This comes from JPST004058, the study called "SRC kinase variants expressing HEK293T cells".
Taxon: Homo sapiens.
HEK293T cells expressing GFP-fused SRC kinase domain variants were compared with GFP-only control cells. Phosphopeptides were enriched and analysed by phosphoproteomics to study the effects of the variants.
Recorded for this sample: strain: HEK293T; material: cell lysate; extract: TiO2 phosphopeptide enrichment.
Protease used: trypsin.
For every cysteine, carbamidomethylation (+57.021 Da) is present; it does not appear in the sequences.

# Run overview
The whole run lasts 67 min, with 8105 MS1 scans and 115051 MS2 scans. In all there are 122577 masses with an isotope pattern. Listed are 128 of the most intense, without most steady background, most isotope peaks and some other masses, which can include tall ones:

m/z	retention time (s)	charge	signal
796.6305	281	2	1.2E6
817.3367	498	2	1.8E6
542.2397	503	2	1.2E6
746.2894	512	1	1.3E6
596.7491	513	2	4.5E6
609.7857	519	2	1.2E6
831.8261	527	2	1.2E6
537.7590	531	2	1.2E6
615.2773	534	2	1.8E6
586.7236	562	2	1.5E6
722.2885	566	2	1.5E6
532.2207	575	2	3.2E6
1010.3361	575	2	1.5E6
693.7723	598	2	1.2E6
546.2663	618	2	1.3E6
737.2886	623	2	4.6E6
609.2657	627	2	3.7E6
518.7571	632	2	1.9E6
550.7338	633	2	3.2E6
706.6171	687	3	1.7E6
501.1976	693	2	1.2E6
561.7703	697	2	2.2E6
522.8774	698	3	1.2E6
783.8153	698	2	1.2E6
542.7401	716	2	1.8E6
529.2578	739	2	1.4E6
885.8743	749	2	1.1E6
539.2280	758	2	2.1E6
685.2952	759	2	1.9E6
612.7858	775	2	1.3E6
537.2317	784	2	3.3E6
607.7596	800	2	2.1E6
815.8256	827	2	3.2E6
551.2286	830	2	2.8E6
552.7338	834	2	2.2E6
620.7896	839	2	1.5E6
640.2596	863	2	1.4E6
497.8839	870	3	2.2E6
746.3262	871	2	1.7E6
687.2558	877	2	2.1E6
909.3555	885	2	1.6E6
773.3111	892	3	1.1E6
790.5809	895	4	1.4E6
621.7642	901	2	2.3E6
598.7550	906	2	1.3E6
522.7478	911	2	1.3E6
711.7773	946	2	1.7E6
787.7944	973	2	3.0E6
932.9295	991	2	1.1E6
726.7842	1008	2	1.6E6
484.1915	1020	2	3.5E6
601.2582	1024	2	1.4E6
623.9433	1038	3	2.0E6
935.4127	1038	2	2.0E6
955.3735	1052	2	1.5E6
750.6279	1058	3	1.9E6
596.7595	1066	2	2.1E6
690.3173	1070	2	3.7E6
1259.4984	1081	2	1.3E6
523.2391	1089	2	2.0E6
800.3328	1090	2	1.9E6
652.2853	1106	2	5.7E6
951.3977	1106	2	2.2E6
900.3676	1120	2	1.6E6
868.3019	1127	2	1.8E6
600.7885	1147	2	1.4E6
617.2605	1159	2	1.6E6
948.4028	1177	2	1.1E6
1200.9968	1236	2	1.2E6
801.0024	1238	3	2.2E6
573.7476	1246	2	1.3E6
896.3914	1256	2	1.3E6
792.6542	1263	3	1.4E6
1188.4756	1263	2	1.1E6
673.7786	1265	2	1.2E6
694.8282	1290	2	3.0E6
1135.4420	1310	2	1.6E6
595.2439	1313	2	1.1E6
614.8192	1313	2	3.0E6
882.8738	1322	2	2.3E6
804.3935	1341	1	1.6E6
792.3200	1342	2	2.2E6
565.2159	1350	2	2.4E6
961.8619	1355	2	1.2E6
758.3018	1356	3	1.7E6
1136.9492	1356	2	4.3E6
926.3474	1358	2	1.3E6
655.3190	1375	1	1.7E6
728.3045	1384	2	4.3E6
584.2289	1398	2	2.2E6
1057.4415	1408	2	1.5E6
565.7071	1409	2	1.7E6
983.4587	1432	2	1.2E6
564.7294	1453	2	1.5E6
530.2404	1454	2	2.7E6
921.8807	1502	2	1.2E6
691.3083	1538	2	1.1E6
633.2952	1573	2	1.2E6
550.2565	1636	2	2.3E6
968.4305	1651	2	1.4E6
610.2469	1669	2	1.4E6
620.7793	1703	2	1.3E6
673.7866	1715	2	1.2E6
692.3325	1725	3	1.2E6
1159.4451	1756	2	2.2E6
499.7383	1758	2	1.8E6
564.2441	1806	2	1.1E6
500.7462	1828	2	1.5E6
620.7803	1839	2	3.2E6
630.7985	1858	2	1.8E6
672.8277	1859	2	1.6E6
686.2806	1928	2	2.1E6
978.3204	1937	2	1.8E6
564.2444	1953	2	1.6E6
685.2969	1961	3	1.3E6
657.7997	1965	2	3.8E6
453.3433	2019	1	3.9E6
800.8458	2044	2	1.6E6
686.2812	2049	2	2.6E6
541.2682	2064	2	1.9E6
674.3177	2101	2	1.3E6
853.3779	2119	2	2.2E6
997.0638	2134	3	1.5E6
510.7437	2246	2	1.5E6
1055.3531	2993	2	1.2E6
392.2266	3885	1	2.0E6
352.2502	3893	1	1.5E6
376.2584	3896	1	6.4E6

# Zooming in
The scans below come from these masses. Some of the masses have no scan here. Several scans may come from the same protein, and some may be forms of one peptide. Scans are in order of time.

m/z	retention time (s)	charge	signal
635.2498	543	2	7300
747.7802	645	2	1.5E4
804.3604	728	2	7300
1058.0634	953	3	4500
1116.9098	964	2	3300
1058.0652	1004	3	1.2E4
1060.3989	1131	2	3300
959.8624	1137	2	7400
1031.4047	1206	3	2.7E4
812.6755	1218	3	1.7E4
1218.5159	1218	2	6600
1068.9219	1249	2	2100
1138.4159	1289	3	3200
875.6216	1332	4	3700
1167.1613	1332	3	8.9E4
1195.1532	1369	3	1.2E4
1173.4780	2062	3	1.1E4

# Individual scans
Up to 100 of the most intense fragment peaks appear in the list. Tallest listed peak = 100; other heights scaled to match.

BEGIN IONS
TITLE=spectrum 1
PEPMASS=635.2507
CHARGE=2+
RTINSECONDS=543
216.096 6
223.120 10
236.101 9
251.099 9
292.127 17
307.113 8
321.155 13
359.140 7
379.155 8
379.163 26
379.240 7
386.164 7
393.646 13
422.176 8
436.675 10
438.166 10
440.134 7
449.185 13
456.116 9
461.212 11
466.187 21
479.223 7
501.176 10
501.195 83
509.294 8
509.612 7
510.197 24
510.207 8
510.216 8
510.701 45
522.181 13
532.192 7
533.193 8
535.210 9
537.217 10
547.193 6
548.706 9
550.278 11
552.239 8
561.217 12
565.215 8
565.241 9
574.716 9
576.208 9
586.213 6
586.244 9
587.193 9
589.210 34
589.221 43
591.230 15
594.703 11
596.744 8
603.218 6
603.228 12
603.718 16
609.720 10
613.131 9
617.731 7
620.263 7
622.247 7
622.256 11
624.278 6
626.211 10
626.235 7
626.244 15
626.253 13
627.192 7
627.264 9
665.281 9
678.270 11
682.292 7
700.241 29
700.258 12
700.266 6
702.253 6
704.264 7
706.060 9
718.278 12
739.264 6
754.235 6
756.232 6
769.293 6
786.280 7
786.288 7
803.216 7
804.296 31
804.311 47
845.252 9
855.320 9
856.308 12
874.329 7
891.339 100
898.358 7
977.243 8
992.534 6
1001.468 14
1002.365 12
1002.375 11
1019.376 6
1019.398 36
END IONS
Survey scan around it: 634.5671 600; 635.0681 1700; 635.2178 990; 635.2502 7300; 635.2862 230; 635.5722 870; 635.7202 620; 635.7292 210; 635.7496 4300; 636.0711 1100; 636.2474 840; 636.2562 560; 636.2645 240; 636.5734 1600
Call: SYQSSQGGY[Phospho]GR
Match confidence: 99%
Peak assignments: b(2) (251.099) | y(6)++ (359.140) | b(3) (379.163) | y(7)-H2O++ (393.646) | b(4) (466.187) | y(9)-H2O++ (501.195) | y(9)++ (510.197) | y(4) (532.192) | b(5)-H2O (535.210) | y(5) (589.210) | precursor-H2O++ (626.244) | y(6)-NH3 (700.241) | y(7)-H2O (786.288) | y(7) (804.296) | y(8) (891.339) | y(9)-NH3 (1002.365) | y(9) (1019.398)

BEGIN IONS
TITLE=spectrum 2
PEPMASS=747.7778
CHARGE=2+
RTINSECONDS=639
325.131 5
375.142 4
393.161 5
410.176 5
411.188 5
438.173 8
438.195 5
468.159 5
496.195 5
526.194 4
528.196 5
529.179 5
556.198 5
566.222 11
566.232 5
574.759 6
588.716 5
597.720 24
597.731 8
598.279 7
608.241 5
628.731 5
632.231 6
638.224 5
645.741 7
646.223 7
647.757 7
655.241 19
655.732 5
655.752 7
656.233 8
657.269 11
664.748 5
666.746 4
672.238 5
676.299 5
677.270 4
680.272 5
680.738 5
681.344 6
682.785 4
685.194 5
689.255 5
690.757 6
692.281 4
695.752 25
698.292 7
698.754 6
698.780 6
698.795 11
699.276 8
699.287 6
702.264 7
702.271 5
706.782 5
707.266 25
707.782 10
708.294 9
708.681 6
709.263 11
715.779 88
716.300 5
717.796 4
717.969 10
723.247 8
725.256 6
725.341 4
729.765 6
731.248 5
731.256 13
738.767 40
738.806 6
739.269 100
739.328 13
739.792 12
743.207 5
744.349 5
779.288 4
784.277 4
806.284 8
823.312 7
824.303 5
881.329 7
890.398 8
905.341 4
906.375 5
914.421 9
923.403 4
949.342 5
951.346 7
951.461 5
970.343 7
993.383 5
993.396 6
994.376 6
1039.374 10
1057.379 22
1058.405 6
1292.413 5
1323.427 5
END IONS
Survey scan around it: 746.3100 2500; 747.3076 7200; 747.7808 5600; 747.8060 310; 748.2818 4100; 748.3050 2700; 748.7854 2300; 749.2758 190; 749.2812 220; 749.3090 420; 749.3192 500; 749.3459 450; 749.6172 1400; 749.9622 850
Call: NADHSM[Oxidation]NYQY[Phospho]R
Match confidence: 95%
Peak assignments: a(4) (410.176) | b(4) (438.173) | y(3)-H2O (528.196) | y(3)-NH3 (529.179) | y(8)-H2O++ (588.716) | y(8)++ (597.720) | b(6)-CH4SO (608.241) | y(9)-H2O++ (646.223) | y(9)++ (655.241) | b(6) (672.238) | y(10)++ (690.757) | precursor-H3PO4++ (698.795) | y(4) (709.263) | precursor-CH4SO++ (715.779) | precursor-H2O++ (738.767) | precursor-NH3++ (739.269) | y(5)-NH3 (806.284) | y(5) (823.312) | b(8) (949.342) | y(6) (970.343) | y(7)-CH4SO (993.383) | y(7)-H2O (1039.374) | y(7) (1057.379)

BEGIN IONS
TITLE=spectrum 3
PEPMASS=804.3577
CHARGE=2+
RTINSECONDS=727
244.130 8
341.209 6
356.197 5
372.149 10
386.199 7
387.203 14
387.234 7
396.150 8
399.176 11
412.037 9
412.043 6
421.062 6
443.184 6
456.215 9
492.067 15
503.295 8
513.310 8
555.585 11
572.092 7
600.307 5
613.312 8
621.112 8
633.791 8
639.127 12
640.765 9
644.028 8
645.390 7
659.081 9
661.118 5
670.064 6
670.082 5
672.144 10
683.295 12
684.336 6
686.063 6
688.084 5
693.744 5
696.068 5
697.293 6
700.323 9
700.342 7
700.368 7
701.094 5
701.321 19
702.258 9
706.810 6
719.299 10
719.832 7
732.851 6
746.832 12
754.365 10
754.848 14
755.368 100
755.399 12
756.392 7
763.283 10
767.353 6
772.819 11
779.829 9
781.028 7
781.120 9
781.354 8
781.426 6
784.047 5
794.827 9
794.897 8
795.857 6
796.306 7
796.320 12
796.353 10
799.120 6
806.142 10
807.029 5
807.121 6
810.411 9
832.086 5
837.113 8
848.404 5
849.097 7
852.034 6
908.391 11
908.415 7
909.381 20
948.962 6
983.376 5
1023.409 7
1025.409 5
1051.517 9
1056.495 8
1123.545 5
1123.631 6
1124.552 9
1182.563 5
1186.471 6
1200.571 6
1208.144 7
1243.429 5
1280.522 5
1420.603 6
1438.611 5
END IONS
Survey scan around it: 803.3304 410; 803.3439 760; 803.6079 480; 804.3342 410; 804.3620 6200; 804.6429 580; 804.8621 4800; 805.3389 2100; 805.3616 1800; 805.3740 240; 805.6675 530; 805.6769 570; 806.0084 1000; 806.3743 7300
Call: VAASGAQDPEKS[Phospho]PDR
Match confidence: 90%
Peak assignments: int GAQD (372.149) | b(5) (386.199) | y(3) (387.203) | y(4)-H3PO4 (456.215) | b(8)-NH3 (683.295) | b(8) (700.323) | y(13)++ (719.299) | precursor-H3PO4++ (755.368) | precursor-NH3++ (795.857) | precursor-NH3++ 13C (796.353) | y(7)-H3PO4 (810.411) | y(7) (908.391) | b(10)-H2O (908.415) | b(10)-NH3 (909.381) | y(8) (1023.409) | b(12)-H3PO4 (1123.545) | y(10)-H3PO4 (1124.552)

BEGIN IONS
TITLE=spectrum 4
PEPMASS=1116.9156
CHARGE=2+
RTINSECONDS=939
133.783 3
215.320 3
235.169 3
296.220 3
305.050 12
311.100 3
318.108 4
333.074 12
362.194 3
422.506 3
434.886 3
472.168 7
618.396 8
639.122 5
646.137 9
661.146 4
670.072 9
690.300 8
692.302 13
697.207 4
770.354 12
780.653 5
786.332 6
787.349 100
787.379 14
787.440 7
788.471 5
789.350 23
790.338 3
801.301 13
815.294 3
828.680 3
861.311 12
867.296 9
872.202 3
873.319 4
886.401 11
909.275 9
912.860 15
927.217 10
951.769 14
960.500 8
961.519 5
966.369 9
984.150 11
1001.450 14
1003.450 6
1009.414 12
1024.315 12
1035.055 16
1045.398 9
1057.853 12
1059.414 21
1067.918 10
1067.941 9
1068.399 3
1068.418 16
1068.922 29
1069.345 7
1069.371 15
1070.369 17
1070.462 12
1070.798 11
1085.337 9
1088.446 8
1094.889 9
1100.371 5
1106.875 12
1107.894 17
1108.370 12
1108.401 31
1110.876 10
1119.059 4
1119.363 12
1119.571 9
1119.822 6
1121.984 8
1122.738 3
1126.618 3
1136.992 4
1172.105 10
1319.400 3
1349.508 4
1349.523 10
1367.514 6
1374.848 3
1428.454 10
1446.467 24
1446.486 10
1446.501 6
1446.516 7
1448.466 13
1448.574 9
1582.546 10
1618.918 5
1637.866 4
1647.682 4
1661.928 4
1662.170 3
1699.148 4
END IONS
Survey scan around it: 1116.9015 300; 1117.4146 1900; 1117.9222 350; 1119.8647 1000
Call: GSSEQAES[Phospho]DNM[Oxidation]DVPPEDDSK
Match confidence: 90%
Peak assignments: b(5)-NH3 (472.168) | y(6) (690.300) | y(7) (787.349) | b(9)-H3PO4 (873.319) | y(8) (886.401) | y(9) (1001.450) | precursor-H3PO4++ (1067.918) | precursor-H3PO4++ 13C (1068.418) | precursor-H3PO4++ 13C2 (1068.922) | b(10) (1085.337) | precursor-H2O++ (1107.894) | precursor-NH3++ (1108.401) | b(13)-H2O (1428.454) | b(13) (1446.467)

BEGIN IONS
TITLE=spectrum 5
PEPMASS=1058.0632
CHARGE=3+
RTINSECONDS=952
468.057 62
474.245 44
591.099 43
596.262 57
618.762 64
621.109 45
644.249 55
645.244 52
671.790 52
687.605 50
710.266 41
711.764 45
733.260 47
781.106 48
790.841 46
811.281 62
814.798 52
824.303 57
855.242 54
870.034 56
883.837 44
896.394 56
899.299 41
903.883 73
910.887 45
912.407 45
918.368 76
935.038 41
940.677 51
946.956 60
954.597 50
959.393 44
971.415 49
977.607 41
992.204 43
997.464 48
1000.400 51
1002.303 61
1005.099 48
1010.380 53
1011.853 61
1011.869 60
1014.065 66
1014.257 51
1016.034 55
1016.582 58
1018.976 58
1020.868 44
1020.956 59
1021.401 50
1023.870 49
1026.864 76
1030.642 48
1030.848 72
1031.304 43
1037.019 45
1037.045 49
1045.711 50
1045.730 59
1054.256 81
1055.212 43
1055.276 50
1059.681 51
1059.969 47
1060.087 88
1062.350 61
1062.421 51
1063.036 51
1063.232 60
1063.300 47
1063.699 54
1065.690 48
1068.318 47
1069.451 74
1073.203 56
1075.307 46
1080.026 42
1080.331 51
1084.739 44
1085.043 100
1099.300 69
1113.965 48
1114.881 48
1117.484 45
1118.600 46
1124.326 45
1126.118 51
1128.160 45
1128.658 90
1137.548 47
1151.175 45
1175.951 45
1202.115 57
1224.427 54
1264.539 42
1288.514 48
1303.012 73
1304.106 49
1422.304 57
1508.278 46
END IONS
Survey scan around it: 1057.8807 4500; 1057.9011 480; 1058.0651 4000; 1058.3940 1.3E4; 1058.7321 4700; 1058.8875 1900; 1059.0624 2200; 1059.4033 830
Call: unidentified

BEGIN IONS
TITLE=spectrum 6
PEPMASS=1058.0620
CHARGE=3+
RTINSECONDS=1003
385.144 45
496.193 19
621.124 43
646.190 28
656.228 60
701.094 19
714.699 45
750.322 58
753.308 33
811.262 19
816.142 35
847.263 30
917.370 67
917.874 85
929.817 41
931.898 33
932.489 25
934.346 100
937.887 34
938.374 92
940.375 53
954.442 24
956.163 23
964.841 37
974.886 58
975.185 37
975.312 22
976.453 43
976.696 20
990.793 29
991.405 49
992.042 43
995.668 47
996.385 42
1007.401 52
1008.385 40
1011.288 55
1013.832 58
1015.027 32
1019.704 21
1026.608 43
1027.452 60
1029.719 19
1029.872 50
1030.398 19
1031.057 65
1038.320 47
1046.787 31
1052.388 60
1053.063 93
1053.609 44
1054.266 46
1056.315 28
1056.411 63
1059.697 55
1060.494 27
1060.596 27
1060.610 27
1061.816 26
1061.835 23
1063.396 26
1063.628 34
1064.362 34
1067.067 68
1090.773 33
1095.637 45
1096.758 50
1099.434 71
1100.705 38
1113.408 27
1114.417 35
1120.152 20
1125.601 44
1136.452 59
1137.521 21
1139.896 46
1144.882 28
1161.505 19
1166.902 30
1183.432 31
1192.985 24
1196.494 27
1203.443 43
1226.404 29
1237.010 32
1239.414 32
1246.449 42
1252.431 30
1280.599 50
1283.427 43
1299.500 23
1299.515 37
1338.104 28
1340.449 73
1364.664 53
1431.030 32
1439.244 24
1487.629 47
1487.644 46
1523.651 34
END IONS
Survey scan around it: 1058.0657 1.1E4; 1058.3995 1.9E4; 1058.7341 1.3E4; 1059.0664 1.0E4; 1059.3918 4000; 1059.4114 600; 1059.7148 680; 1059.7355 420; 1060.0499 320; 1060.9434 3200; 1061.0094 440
Call: SGGNSY[Phospho]GSGGASYNPGSHGGY[Phospho]GGGSGGGSSYQGK
Match confidence: 25%
Other candidates: SGGNSY[Phospho]GSGGASYNPGSHGGYGGGSGGGSSY[Phospho]QGK, 20%
The doubt is over which residue is modified.
Peak assignments, taking the likeliest candidate: b(5)-H2O (385.144) | b(6) (646.190) | b(9) (847.263) | y(20)++ (917.370) | y(20)++ 13C (917.874) | b(11) (975.312) | precursor-NH3+++ (1052.388) | y(23)++ (1099.434) | b(25)++ (1166.902) | b(28)++ (1252.431)

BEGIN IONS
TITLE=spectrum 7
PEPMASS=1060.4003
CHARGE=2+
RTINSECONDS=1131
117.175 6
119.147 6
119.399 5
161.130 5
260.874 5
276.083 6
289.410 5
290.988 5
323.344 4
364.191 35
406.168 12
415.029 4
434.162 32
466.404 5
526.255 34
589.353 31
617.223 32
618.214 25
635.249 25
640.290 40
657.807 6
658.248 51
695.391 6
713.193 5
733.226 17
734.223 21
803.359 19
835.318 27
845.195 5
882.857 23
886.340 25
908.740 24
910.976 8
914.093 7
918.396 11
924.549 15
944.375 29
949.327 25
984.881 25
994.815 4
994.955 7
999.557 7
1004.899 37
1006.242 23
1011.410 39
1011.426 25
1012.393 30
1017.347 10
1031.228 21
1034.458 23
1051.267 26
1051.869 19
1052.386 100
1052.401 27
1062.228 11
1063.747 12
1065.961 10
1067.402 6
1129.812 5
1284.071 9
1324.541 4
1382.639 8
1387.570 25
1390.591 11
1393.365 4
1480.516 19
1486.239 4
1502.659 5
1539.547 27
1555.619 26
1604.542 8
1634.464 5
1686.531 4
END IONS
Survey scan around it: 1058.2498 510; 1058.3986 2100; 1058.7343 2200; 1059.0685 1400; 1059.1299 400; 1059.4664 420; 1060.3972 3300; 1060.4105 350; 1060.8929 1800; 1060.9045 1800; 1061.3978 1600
Call: SNSYNS[Phospho]PGGGGGSDYNYESK
Match confidence: 40%
Other candidates: S[Phospho]NSYNSPGGGGGSDYNYESK, 35%; SNS[Phospho]YNSPGGGGGSDYNYESK, 5%
The doubt is over which residue is modified.
Peak assignments, taking the likeliest candidate: b(4)-H2O (434.162) | y(4) (526.255) | b(6)-H3PO4 (635.249) | y(5) (640.290) | b(6) (733.226) | y(6) (803.359) | y(7) (918.396) | precursor-H3PO4++ (1011.410) | precursor-NH3++ (1051.869) | y(14) (1387.570) | b(15) (1480.516)

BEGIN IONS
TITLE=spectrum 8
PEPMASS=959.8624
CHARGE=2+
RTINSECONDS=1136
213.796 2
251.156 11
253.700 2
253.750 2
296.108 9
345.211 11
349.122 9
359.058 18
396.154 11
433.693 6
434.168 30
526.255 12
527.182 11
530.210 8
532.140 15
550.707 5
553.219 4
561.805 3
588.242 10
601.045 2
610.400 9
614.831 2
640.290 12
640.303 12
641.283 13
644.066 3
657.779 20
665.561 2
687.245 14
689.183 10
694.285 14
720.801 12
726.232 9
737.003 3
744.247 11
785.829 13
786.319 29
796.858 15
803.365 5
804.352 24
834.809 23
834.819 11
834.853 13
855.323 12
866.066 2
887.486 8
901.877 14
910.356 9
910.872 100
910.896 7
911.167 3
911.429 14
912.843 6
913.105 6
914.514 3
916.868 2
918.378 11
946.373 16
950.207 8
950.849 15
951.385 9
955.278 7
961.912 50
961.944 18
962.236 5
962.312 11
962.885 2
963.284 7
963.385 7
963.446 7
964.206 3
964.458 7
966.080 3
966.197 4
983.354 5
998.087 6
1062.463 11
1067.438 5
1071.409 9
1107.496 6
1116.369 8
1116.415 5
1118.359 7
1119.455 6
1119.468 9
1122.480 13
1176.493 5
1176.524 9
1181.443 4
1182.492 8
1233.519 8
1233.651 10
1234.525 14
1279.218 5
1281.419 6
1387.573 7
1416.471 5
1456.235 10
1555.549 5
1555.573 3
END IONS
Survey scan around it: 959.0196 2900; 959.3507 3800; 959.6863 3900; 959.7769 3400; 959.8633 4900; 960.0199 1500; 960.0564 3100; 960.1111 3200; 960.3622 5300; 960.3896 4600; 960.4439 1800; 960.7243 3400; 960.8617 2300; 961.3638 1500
Call: SYNS[Phospho]PGGGGGSDYNYESK
Match confidence: 85%
Peak assignments: b(4)-H3PO4 (434.168) | y(4) (526.255) | b(4) (532.140) | b(6)-H3PO4 (588.242) | y(5) (640.290) | y(14)++ (694.285) | y(16)-H3PO4++ (785.829) | y(6)-NH3 (786.319) | y(6) (803.365) | y(16)++ (834.809) | precursor-H3PO4++ (910.872) | y(7) (918.378) | precursor-H2O++ (950.849) | b(12) (1116.369) | y(10) (1119.455) | y(11) (1176.493) | b(13)-H3PO4 (1181.443) | y(12) (1233.519) | y(14) (1387.573)

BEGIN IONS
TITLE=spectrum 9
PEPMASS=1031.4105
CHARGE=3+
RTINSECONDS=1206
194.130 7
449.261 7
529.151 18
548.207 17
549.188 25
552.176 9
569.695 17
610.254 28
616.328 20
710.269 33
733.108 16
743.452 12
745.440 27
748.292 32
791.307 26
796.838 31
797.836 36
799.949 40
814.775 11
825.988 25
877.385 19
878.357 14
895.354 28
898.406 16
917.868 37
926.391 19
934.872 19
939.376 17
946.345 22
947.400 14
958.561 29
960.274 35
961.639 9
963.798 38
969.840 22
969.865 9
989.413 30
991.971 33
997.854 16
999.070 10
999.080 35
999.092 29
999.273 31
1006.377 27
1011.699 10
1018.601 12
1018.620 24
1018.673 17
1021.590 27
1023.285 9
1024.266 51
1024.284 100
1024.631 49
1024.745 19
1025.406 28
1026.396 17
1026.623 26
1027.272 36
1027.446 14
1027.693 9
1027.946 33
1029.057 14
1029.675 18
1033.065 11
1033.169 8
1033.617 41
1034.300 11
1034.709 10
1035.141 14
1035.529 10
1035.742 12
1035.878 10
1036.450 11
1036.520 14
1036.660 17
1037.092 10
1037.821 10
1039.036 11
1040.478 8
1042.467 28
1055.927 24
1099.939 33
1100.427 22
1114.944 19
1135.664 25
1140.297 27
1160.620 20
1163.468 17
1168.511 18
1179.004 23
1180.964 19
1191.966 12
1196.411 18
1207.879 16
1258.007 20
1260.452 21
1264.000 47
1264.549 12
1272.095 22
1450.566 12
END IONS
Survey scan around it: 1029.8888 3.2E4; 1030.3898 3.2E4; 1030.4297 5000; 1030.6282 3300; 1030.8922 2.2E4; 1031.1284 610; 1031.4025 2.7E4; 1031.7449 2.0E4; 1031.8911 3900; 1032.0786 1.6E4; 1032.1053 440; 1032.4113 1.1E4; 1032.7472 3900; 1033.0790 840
Call: SGGNSYGSGGASY[Phospho]NPGSHGGYGGGSGGGSSYQGK
Match confidence: 50%
Other candidates: SGGNSYGSGGASYNPGSHGGY[Phospho]GGGSGGGSSYQGK, 5%
The doubt is over which residue is modified.
Peak assignments, taking the likeliest candidate: b(6)-H2O (548.207) | b(6)-NH3 (549.188) | b(8) (710.269) | y(20)++ (877.385) | b(11) (895.354) | b(21)++ (997.854) | precursor-H2O+++ (1025.406) | b(22)++ (1026.396) | y(22)++ (1055.927) | y(25)++ (1163.468) | y(26)++ (1191.966) | y(28)++ (1264.000)

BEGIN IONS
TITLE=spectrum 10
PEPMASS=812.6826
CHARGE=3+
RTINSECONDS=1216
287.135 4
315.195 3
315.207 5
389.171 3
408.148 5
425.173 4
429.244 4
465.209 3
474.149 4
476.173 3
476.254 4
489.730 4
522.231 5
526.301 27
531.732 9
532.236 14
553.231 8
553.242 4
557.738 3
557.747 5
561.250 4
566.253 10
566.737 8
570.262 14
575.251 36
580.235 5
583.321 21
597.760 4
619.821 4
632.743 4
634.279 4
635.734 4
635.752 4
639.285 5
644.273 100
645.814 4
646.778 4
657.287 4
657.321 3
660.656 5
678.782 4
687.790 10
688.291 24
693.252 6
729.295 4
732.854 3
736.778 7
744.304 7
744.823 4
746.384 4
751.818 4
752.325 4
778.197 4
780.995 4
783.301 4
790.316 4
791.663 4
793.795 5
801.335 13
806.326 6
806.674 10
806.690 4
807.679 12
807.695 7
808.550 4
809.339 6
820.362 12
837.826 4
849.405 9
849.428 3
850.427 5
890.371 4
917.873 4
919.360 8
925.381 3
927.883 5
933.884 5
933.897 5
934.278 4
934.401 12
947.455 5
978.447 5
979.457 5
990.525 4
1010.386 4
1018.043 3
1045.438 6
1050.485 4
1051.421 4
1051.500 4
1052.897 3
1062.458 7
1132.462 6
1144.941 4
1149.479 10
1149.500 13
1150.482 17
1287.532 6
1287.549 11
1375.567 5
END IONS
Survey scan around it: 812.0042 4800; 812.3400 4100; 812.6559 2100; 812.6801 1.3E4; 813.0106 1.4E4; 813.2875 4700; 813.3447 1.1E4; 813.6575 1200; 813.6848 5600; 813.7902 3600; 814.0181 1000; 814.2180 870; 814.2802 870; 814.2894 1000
Call: QGQQQSYNQSPY[Phospho]SNYGPPQGK
Match confidence: 98%
Peak assignments: b(4)-NH3 (425.173) | y(4) (429.244) | y(5) (526.301) | b(5)-NH3 (553.242) | b(5) (570.262) | y(6) (583.321) | y(11)-NH3++ (635.752) | b(6)-H2O (639.285) | y(11)++ (644.273) | b(6) (657.287) | y(12)-H2O++ (678.782) | y(12)++ (687.790) | y(7) (746.384) | y(13)++ (751.818) | y(13)++ 13C (752.325) | precursor-H2O+++ (806.674) | b(7) (820.362) | y(15)++ (890.371) | y(16)-NH3++ (925.381) | y(16)++ (933.884) | b(8) (934.401) | y(9) (947.455) | b(9)-NH3 (1045.438) | b(9) (1062.458) | b(10)-NH3 (1132.462) | b(10) (1149.500) | y(11) (1287.549)

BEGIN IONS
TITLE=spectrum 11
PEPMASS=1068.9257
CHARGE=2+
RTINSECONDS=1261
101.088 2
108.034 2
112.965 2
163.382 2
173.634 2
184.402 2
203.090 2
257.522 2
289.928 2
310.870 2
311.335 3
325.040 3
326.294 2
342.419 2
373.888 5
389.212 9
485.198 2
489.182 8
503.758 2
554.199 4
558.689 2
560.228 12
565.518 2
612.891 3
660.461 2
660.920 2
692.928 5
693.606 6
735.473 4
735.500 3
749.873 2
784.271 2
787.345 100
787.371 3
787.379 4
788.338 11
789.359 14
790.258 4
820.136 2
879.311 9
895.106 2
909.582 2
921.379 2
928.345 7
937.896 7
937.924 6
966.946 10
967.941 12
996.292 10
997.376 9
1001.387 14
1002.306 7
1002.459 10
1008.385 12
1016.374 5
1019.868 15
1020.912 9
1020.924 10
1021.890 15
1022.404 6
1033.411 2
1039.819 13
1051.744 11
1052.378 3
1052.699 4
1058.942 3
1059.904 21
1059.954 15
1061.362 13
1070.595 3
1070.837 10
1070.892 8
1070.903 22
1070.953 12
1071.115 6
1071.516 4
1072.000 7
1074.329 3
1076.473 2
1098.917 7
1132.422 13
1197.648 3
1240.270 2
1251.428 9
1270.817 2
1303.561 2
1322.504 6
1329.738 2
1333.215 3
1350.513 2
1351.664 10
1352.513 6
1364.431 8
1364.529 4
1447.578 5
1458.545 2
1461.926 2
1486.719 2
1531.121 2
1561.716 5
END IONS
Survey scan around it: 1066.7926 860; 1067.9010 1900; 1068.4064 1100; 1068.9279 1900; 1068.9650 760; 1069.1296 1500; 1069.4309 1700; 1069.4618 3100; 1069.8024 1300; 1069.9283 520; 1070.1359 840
Call: GSSEQAESDNMDVPPEDDSK
Match confidence: 60%
Peak assignments: b(6) (560.228) | y(7) (787.345) | precursor-H2O++ (1059.904) | b(12) (1251.428) | a(13) (1322.504) | b(13) (1350.513) | b(14) (1447.578)

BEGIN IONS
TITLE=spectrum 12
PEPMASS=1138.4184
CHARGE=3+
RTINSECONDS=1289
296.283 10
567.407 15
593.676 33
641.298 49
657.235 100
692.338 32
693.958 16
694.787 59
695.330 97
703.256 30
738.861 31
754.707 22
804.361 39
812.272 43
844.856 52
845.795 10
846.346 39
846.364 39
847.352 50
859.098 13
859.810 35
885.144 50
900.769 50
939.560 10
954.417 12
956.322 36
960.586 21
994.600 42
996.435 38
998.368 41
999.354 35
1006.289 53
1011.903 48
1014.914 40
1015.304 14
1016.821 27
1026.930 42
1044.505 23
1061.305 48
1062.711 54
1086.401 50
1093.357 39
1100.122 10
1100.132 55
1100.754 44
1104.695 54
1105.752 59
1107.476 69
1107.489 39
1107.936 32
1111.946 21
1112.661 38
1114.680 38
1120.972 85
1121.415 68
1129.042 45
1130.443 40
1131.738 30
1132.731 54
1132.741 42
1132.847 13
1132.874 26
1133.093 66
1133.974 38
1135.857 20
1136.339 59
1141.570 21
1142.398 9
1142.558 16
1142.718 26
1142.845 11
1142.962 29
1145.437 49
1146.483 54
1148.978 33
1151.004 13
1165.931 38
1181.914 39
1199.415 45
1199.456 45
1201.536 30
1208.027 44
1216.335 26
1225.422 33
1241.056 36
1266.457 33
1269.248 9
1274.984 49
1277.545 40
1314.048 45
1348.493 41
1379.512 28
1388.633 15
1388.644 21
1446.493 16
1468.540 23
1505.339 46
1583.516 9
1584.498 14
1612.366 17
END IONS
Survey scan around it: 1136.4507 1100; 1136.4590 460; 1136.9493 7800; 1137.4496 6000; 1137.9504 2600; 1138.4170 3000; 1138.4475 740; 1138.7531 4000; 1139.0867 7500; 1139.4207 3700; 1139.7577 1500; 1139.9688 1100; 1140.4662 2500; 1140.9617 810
Call: GYNHGQGSYSY[Phospho]SNSYNSPGGGGGSDY[Phospho]NYESK
Match confidence: 25%
Other candidates: GYNHGQGSYSY[Phospho]SNSYNSPGGGGGSDYNY[Phospho]ESK, 10%; GYNHGQGSYSYSNSY[Phospho]NSPGGGGGSDY[Phospho]NYESK, 5%; GYNHGQGSY[Phospho]SYSNSYNSPGGGGGSDY[Phospho]NYESK, 5%
The doubt is over which residue is modified.
Peak assignments, taking the likeliest candidate: y(12)++ (657.235) | precursor-H3PO4+++ (1105.752) | precursor-NH3+++ (1132.741) | y(9) (1142.398) | y(21)++ (1181.914) | y(10) (1199.415) | y(22)++ (1225.422)

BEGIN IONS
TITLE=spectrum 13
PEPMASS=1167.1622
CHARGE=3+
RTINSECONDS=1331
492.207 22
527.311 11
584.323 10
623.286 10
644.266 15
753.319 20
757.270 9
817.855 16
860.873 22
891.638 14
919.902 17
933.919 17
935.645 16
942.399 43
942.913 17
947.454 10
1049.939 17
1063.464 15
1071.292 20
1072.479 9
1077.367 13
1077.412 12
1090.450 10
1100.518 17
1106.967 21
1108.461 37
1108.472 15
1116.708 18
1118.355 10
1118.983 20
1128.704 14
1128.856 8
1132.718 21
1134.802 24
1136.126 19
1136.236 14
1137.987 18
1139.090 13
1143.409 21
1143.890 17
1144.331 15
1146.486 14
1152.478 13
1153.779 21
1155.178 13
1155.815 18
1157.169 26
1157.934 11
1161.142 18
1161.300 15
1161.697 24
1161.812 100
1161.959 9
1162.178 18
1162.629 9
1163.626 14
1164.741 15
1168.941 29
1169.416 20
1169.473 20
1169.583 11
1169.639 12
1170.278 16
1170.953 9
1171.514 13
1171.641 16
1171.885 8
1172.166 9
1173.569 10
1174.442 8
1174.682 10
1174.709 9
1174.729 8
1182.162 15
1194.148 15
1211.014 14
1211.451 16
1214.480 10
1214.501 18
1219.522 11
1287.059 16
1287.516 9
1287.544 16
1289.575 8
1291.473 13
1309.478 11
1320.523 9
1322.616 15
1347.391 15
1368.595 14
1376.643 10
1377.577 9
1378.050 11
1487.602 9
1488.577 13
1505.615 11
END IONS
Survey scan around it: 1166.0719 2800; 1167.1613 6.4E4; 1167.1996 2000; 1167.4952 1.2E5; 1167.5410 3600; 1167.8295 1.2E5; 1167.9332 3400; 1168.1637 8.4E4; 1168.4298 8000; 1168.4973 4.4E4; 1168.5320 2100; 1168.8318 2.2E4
Relative to scan 10, the neutral mass is about 1063.44 Da heavier. Recurring here: scan 10's y(9), y(11) and y(11)++.
Call: PSYGSGYQSHQGQQQSYNQSPY[Phospho]SNYGPPQGK
Match confidence: 75%
Peak assignments: b(5) (492.207) | y(11)++ (644.266) | b(14)++ (753.319) | b(16)++ (860.873) | b(17)++ (942.399) | y(9) (947.454) | b(19)++ (1063.464) | b(20)++ (1106.967) | y(30)+++ (1134.802) | b(21)-H2O++ (1146.486) | precursor-H2O+++ (1161.142) | y(22)++ (1287.059) | y(11) (1287.544) | b(23)++ (1320.523) | b(13) (1377.577) | b(26)++ (1487.602) | b(14) (1505.615)

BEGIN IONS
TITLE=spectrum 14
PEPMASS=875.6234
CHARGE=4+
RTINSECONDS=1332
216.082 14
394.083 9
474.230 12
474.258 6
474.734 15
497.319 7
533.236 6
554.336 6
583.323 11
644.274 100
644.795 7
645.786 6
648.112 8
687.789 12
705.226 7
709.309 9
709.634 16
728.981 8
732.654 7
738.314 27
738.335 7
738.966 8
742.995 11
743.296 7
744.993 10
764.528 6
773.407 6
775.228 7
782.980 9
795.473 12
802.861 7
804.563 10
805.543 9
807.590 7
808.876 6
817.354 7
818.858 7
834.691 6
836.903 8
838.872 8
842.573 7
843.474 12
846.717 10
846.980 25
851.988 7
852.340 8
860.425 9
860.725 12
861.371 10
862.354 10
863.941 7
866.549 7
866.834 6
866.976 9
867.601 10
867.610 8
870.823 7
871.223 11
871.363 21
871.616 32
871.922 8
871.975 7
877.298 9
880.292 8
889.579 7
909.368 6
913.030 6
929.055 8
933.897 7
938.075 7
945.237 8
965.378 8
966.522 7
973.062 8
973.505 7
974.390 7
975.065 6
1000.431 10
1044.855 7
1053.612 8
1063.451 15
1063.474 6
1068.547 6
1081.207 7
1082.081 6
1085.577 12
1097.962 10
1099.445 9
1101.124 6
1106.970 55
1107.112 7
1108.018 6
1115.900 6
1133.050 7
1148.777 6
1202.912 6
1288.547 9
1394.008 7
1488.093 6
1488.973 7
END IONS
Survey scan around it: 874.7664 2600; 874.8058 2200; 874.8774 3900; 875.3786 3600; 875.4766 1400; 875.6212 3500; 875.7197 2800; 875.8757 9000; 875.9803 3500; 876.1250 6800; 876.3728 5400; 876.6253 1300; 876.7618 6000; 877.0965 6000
Relative to scan 10, this peptide measures about 1063.44 Da heavier. Shared peaks include scan 10's y(6), y(11)++, y(12)++ and y(16)++.
Call: PSYGSGYQSHQGQQQSYNQSPY[Phospho]SNYGPPQGK
Match confidence: 55%
Peak assignments: y(9)++ (474.230) | y(6) (583.323) | y(11)++ (644.274) | y(12)++ (687.789) | int PY[Phospho]SNY (705.226) | b(15)++ (817.354) | y(8) (860.425) | precursor-NH3++++ (871.363) | precursor-NH3++++ 13C (871.616) | b(9)-H2O (909.368) | y(16)++ (933.897) | b(19)++ (1063.451) | b(20)-H2O++ (1097.962) | b(20)++ (1106.970)

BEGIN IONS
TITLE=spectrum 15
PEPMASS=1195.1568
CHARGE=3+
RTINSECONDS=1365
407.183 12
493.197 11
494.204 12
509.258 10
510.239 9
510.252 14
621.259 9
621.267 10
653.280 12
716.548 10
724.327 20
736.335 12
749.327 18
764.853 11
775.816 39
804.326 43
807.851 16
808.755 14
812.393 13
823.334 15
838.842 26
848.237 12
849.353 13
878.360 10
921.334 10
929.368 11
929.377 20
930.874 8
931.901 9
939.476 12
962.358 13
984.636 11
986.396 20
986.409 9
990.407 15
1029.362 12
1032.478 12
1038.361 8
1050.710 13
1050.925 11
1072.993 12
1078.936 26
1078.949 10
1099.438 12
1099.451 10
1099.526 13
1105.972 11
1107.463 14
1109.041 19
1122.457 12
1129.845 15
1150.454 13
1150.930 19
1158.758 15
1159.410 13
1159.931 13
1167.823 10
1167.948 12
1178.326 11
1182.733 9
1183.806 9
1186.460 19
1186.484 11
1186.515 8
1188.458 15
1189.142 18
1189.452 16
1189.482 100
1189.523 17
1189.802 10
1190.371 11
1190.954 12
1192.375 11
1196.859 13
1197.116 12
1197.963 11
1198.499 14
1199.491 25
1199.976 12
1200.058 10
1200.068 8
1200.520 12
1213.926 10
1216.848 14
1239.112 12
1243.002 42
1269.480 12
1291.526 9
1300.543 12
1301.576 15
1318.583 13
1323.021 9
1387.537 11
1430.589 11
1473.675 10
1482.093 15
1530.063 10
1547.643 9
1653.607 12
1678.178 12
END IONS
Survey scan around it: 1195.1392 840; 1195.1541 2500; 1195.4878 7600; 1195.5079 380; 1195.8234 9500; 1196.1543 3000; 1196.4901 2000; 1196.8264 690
Call: QGGYSQSNYNSPGSGQNYSGPPSSY[Phospho]QSSQGGYGR
Match confidence: 75%
Other candidates: QGGYSQSNYNSPGSGQNY[Phospho]SGPPSSYQSSQGGYGR, 10%
The doubt is over which residue is modified.
Peak assignments, taking the likeliest candidate: b(5) (493.197) | b(6) (621.259) | y(7) (724.327) | y(14)++ (775.816) | y(15)++ (804.326) | y(16)-H2O++ (838.842) | y(17)++ (929.377) | y(18)++ (986.396) | y(20)++ (1078.936) | b(10) (1099.438) | y(21)++ (1122.457) | b(11) (1186.484) | precursor-H2O+++ (1189.142) | precursor-NH3+++ (1189.482) | y(23)-NH3++ (1190.954) | y(23)++ (1199.491) | y(24)++ (1243.002) | y(11) (1269.480) | y(25)-NH3++ (1291.526) | y(28)++ (1482.093)

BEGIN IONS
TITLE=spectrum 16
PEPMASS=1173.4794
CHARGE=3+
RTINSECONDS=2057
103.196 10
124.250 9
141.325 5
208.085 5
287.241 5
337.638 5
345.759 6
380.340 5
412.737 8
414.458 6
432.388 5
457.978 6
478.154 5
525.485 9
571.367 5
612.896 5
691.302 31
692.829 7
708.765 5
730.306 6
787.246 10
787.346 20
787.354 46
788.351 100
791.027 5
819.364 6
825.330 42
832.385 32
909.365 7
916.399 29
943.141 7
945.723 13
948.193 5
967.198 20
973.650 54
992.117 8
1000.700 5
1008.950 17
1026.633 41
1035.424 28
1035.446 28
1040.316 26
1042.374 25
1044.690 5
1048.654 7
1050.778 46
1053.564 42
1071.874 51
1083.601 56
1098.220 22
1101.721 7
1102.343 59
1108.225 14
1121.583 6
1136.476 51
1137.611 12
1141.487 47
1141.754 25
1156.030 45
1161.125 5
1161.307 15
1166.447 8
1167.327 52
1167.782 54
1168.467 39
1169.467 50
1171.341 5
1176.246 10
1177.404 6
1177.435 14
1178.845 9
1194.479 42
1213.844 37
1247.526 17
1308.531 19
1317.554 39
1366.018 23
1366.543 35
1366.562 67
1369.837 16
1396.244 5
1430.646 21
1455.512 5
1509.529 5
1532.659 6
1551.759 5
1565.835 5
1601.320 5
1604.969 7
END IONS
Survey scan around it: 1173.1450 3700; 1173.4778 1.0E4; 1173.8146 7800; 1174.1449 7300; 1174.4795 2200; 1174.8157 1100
Call: AVSDWIDEQEKGSSEQAES[Phospho]DNMDVPPEDDSK with an M+1 precursor
Match confidence: 25%
Other candidates: AVSDWIDEQEKGSS[Phospho]EQAESDNMDVPPEDDSK with an M+1 precursor, 10%; AVSDWIDEQEKGS[Phospho]SEQAESDNMDVPPEDDSK with an M+1 precursor, 10%
The doubt is over which residue is modified.
Peak assignments, taking the likeliest candidate: y(7) (787.346) | b(7) (787.354) | b(7) 13C (788.351) | b(8) (916.399) | y(19)-NH3++ (1071.874) | b(24)++ (1366.018) | b(14) (1532.659)

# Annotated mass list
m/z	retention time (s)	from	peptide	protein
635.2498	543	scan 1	SYQSSQGGY[Phospho]GR	ILF3
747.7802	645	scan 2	NADHSM[Oxidation]NYQY[Phospho]R	ILF3
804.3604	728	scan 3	VAASGAQDPEKS[Phospho]PDR	CSPP1
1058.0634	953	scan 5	unknown	-
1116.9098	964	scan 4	GSSEQAES[Phospho]DNM[Oxidation]DVPPEDDSK	ILF3
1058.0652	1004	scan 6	SGGNSY[Phospho]GSGGASYNPGSHGGY[Phospho]GGGSGGGSSYQGK (only a guess)	ILF3, if the peptide is right
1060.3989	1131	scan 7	SNSYNS[Phospho]PGGGGGSDYNYESK (site uncertain)	ILF3
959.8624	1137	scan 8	SYNS[Phospho]PGGGGGSDYNYESK	ILF3
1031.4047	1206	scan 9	SGGNSYGSGGASY[Phospho]NPGSHGGYGGGSGGGSSYQGK (uncertain)	ILF3, if the peptide is right
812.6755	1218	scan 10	QGQQQSYNQSPY[Phospho]SNYGPPQGK	ILF3
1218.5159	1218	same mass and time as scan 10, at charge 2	QGQQQSYNQSPY[Phospho]SNYGPPQGK	ILF3
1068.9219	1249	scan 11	GSSEQAESDNMDVPPEDDSK (uncertain)	ILF3, if the peptide is right
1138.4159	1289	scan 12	GYNHGQGSYSY[Phospho]SNSYNSPGGGGGSDY[Phospho]NYESK (only a guess)	ILF3, if the peptide is right
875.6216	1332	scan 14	PSYGSGYQSHQGQQQSYNQSPY[Phospho]SNYGPPQGK (uncertain)	ILF3, if the peptide is right
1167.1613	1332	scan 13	PSYGSGYQSHQGQQQSYNQSPY[Phospho]SNYGPPQGK (uncertain)	ILF3, if the peptide is right
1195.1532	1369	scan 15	QGGYSQSNYNSPGSGQNYSGPPSSY[Phospho]QSSQGGYGR (site uncertain)	ILF3
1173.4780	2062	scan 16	AVSDWIDEQEKGSSEQAES[Phospho]DNMDVPPEDDSK with an M+1 precursor (only a guess)	ILF3, if the peptide is right

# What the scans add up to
- Scans 1, 2, 4, 7, 8, 10 and 15: 7 peptides of Interleukin enhancer-binding factor 3 (ILF3, Q12906). These scans cover residues 55-74, 753-773, 787-806 and 850-894 of its 894 residues. Scans 6, 9, 11, 12, 13, 14 and 16 may belong here too.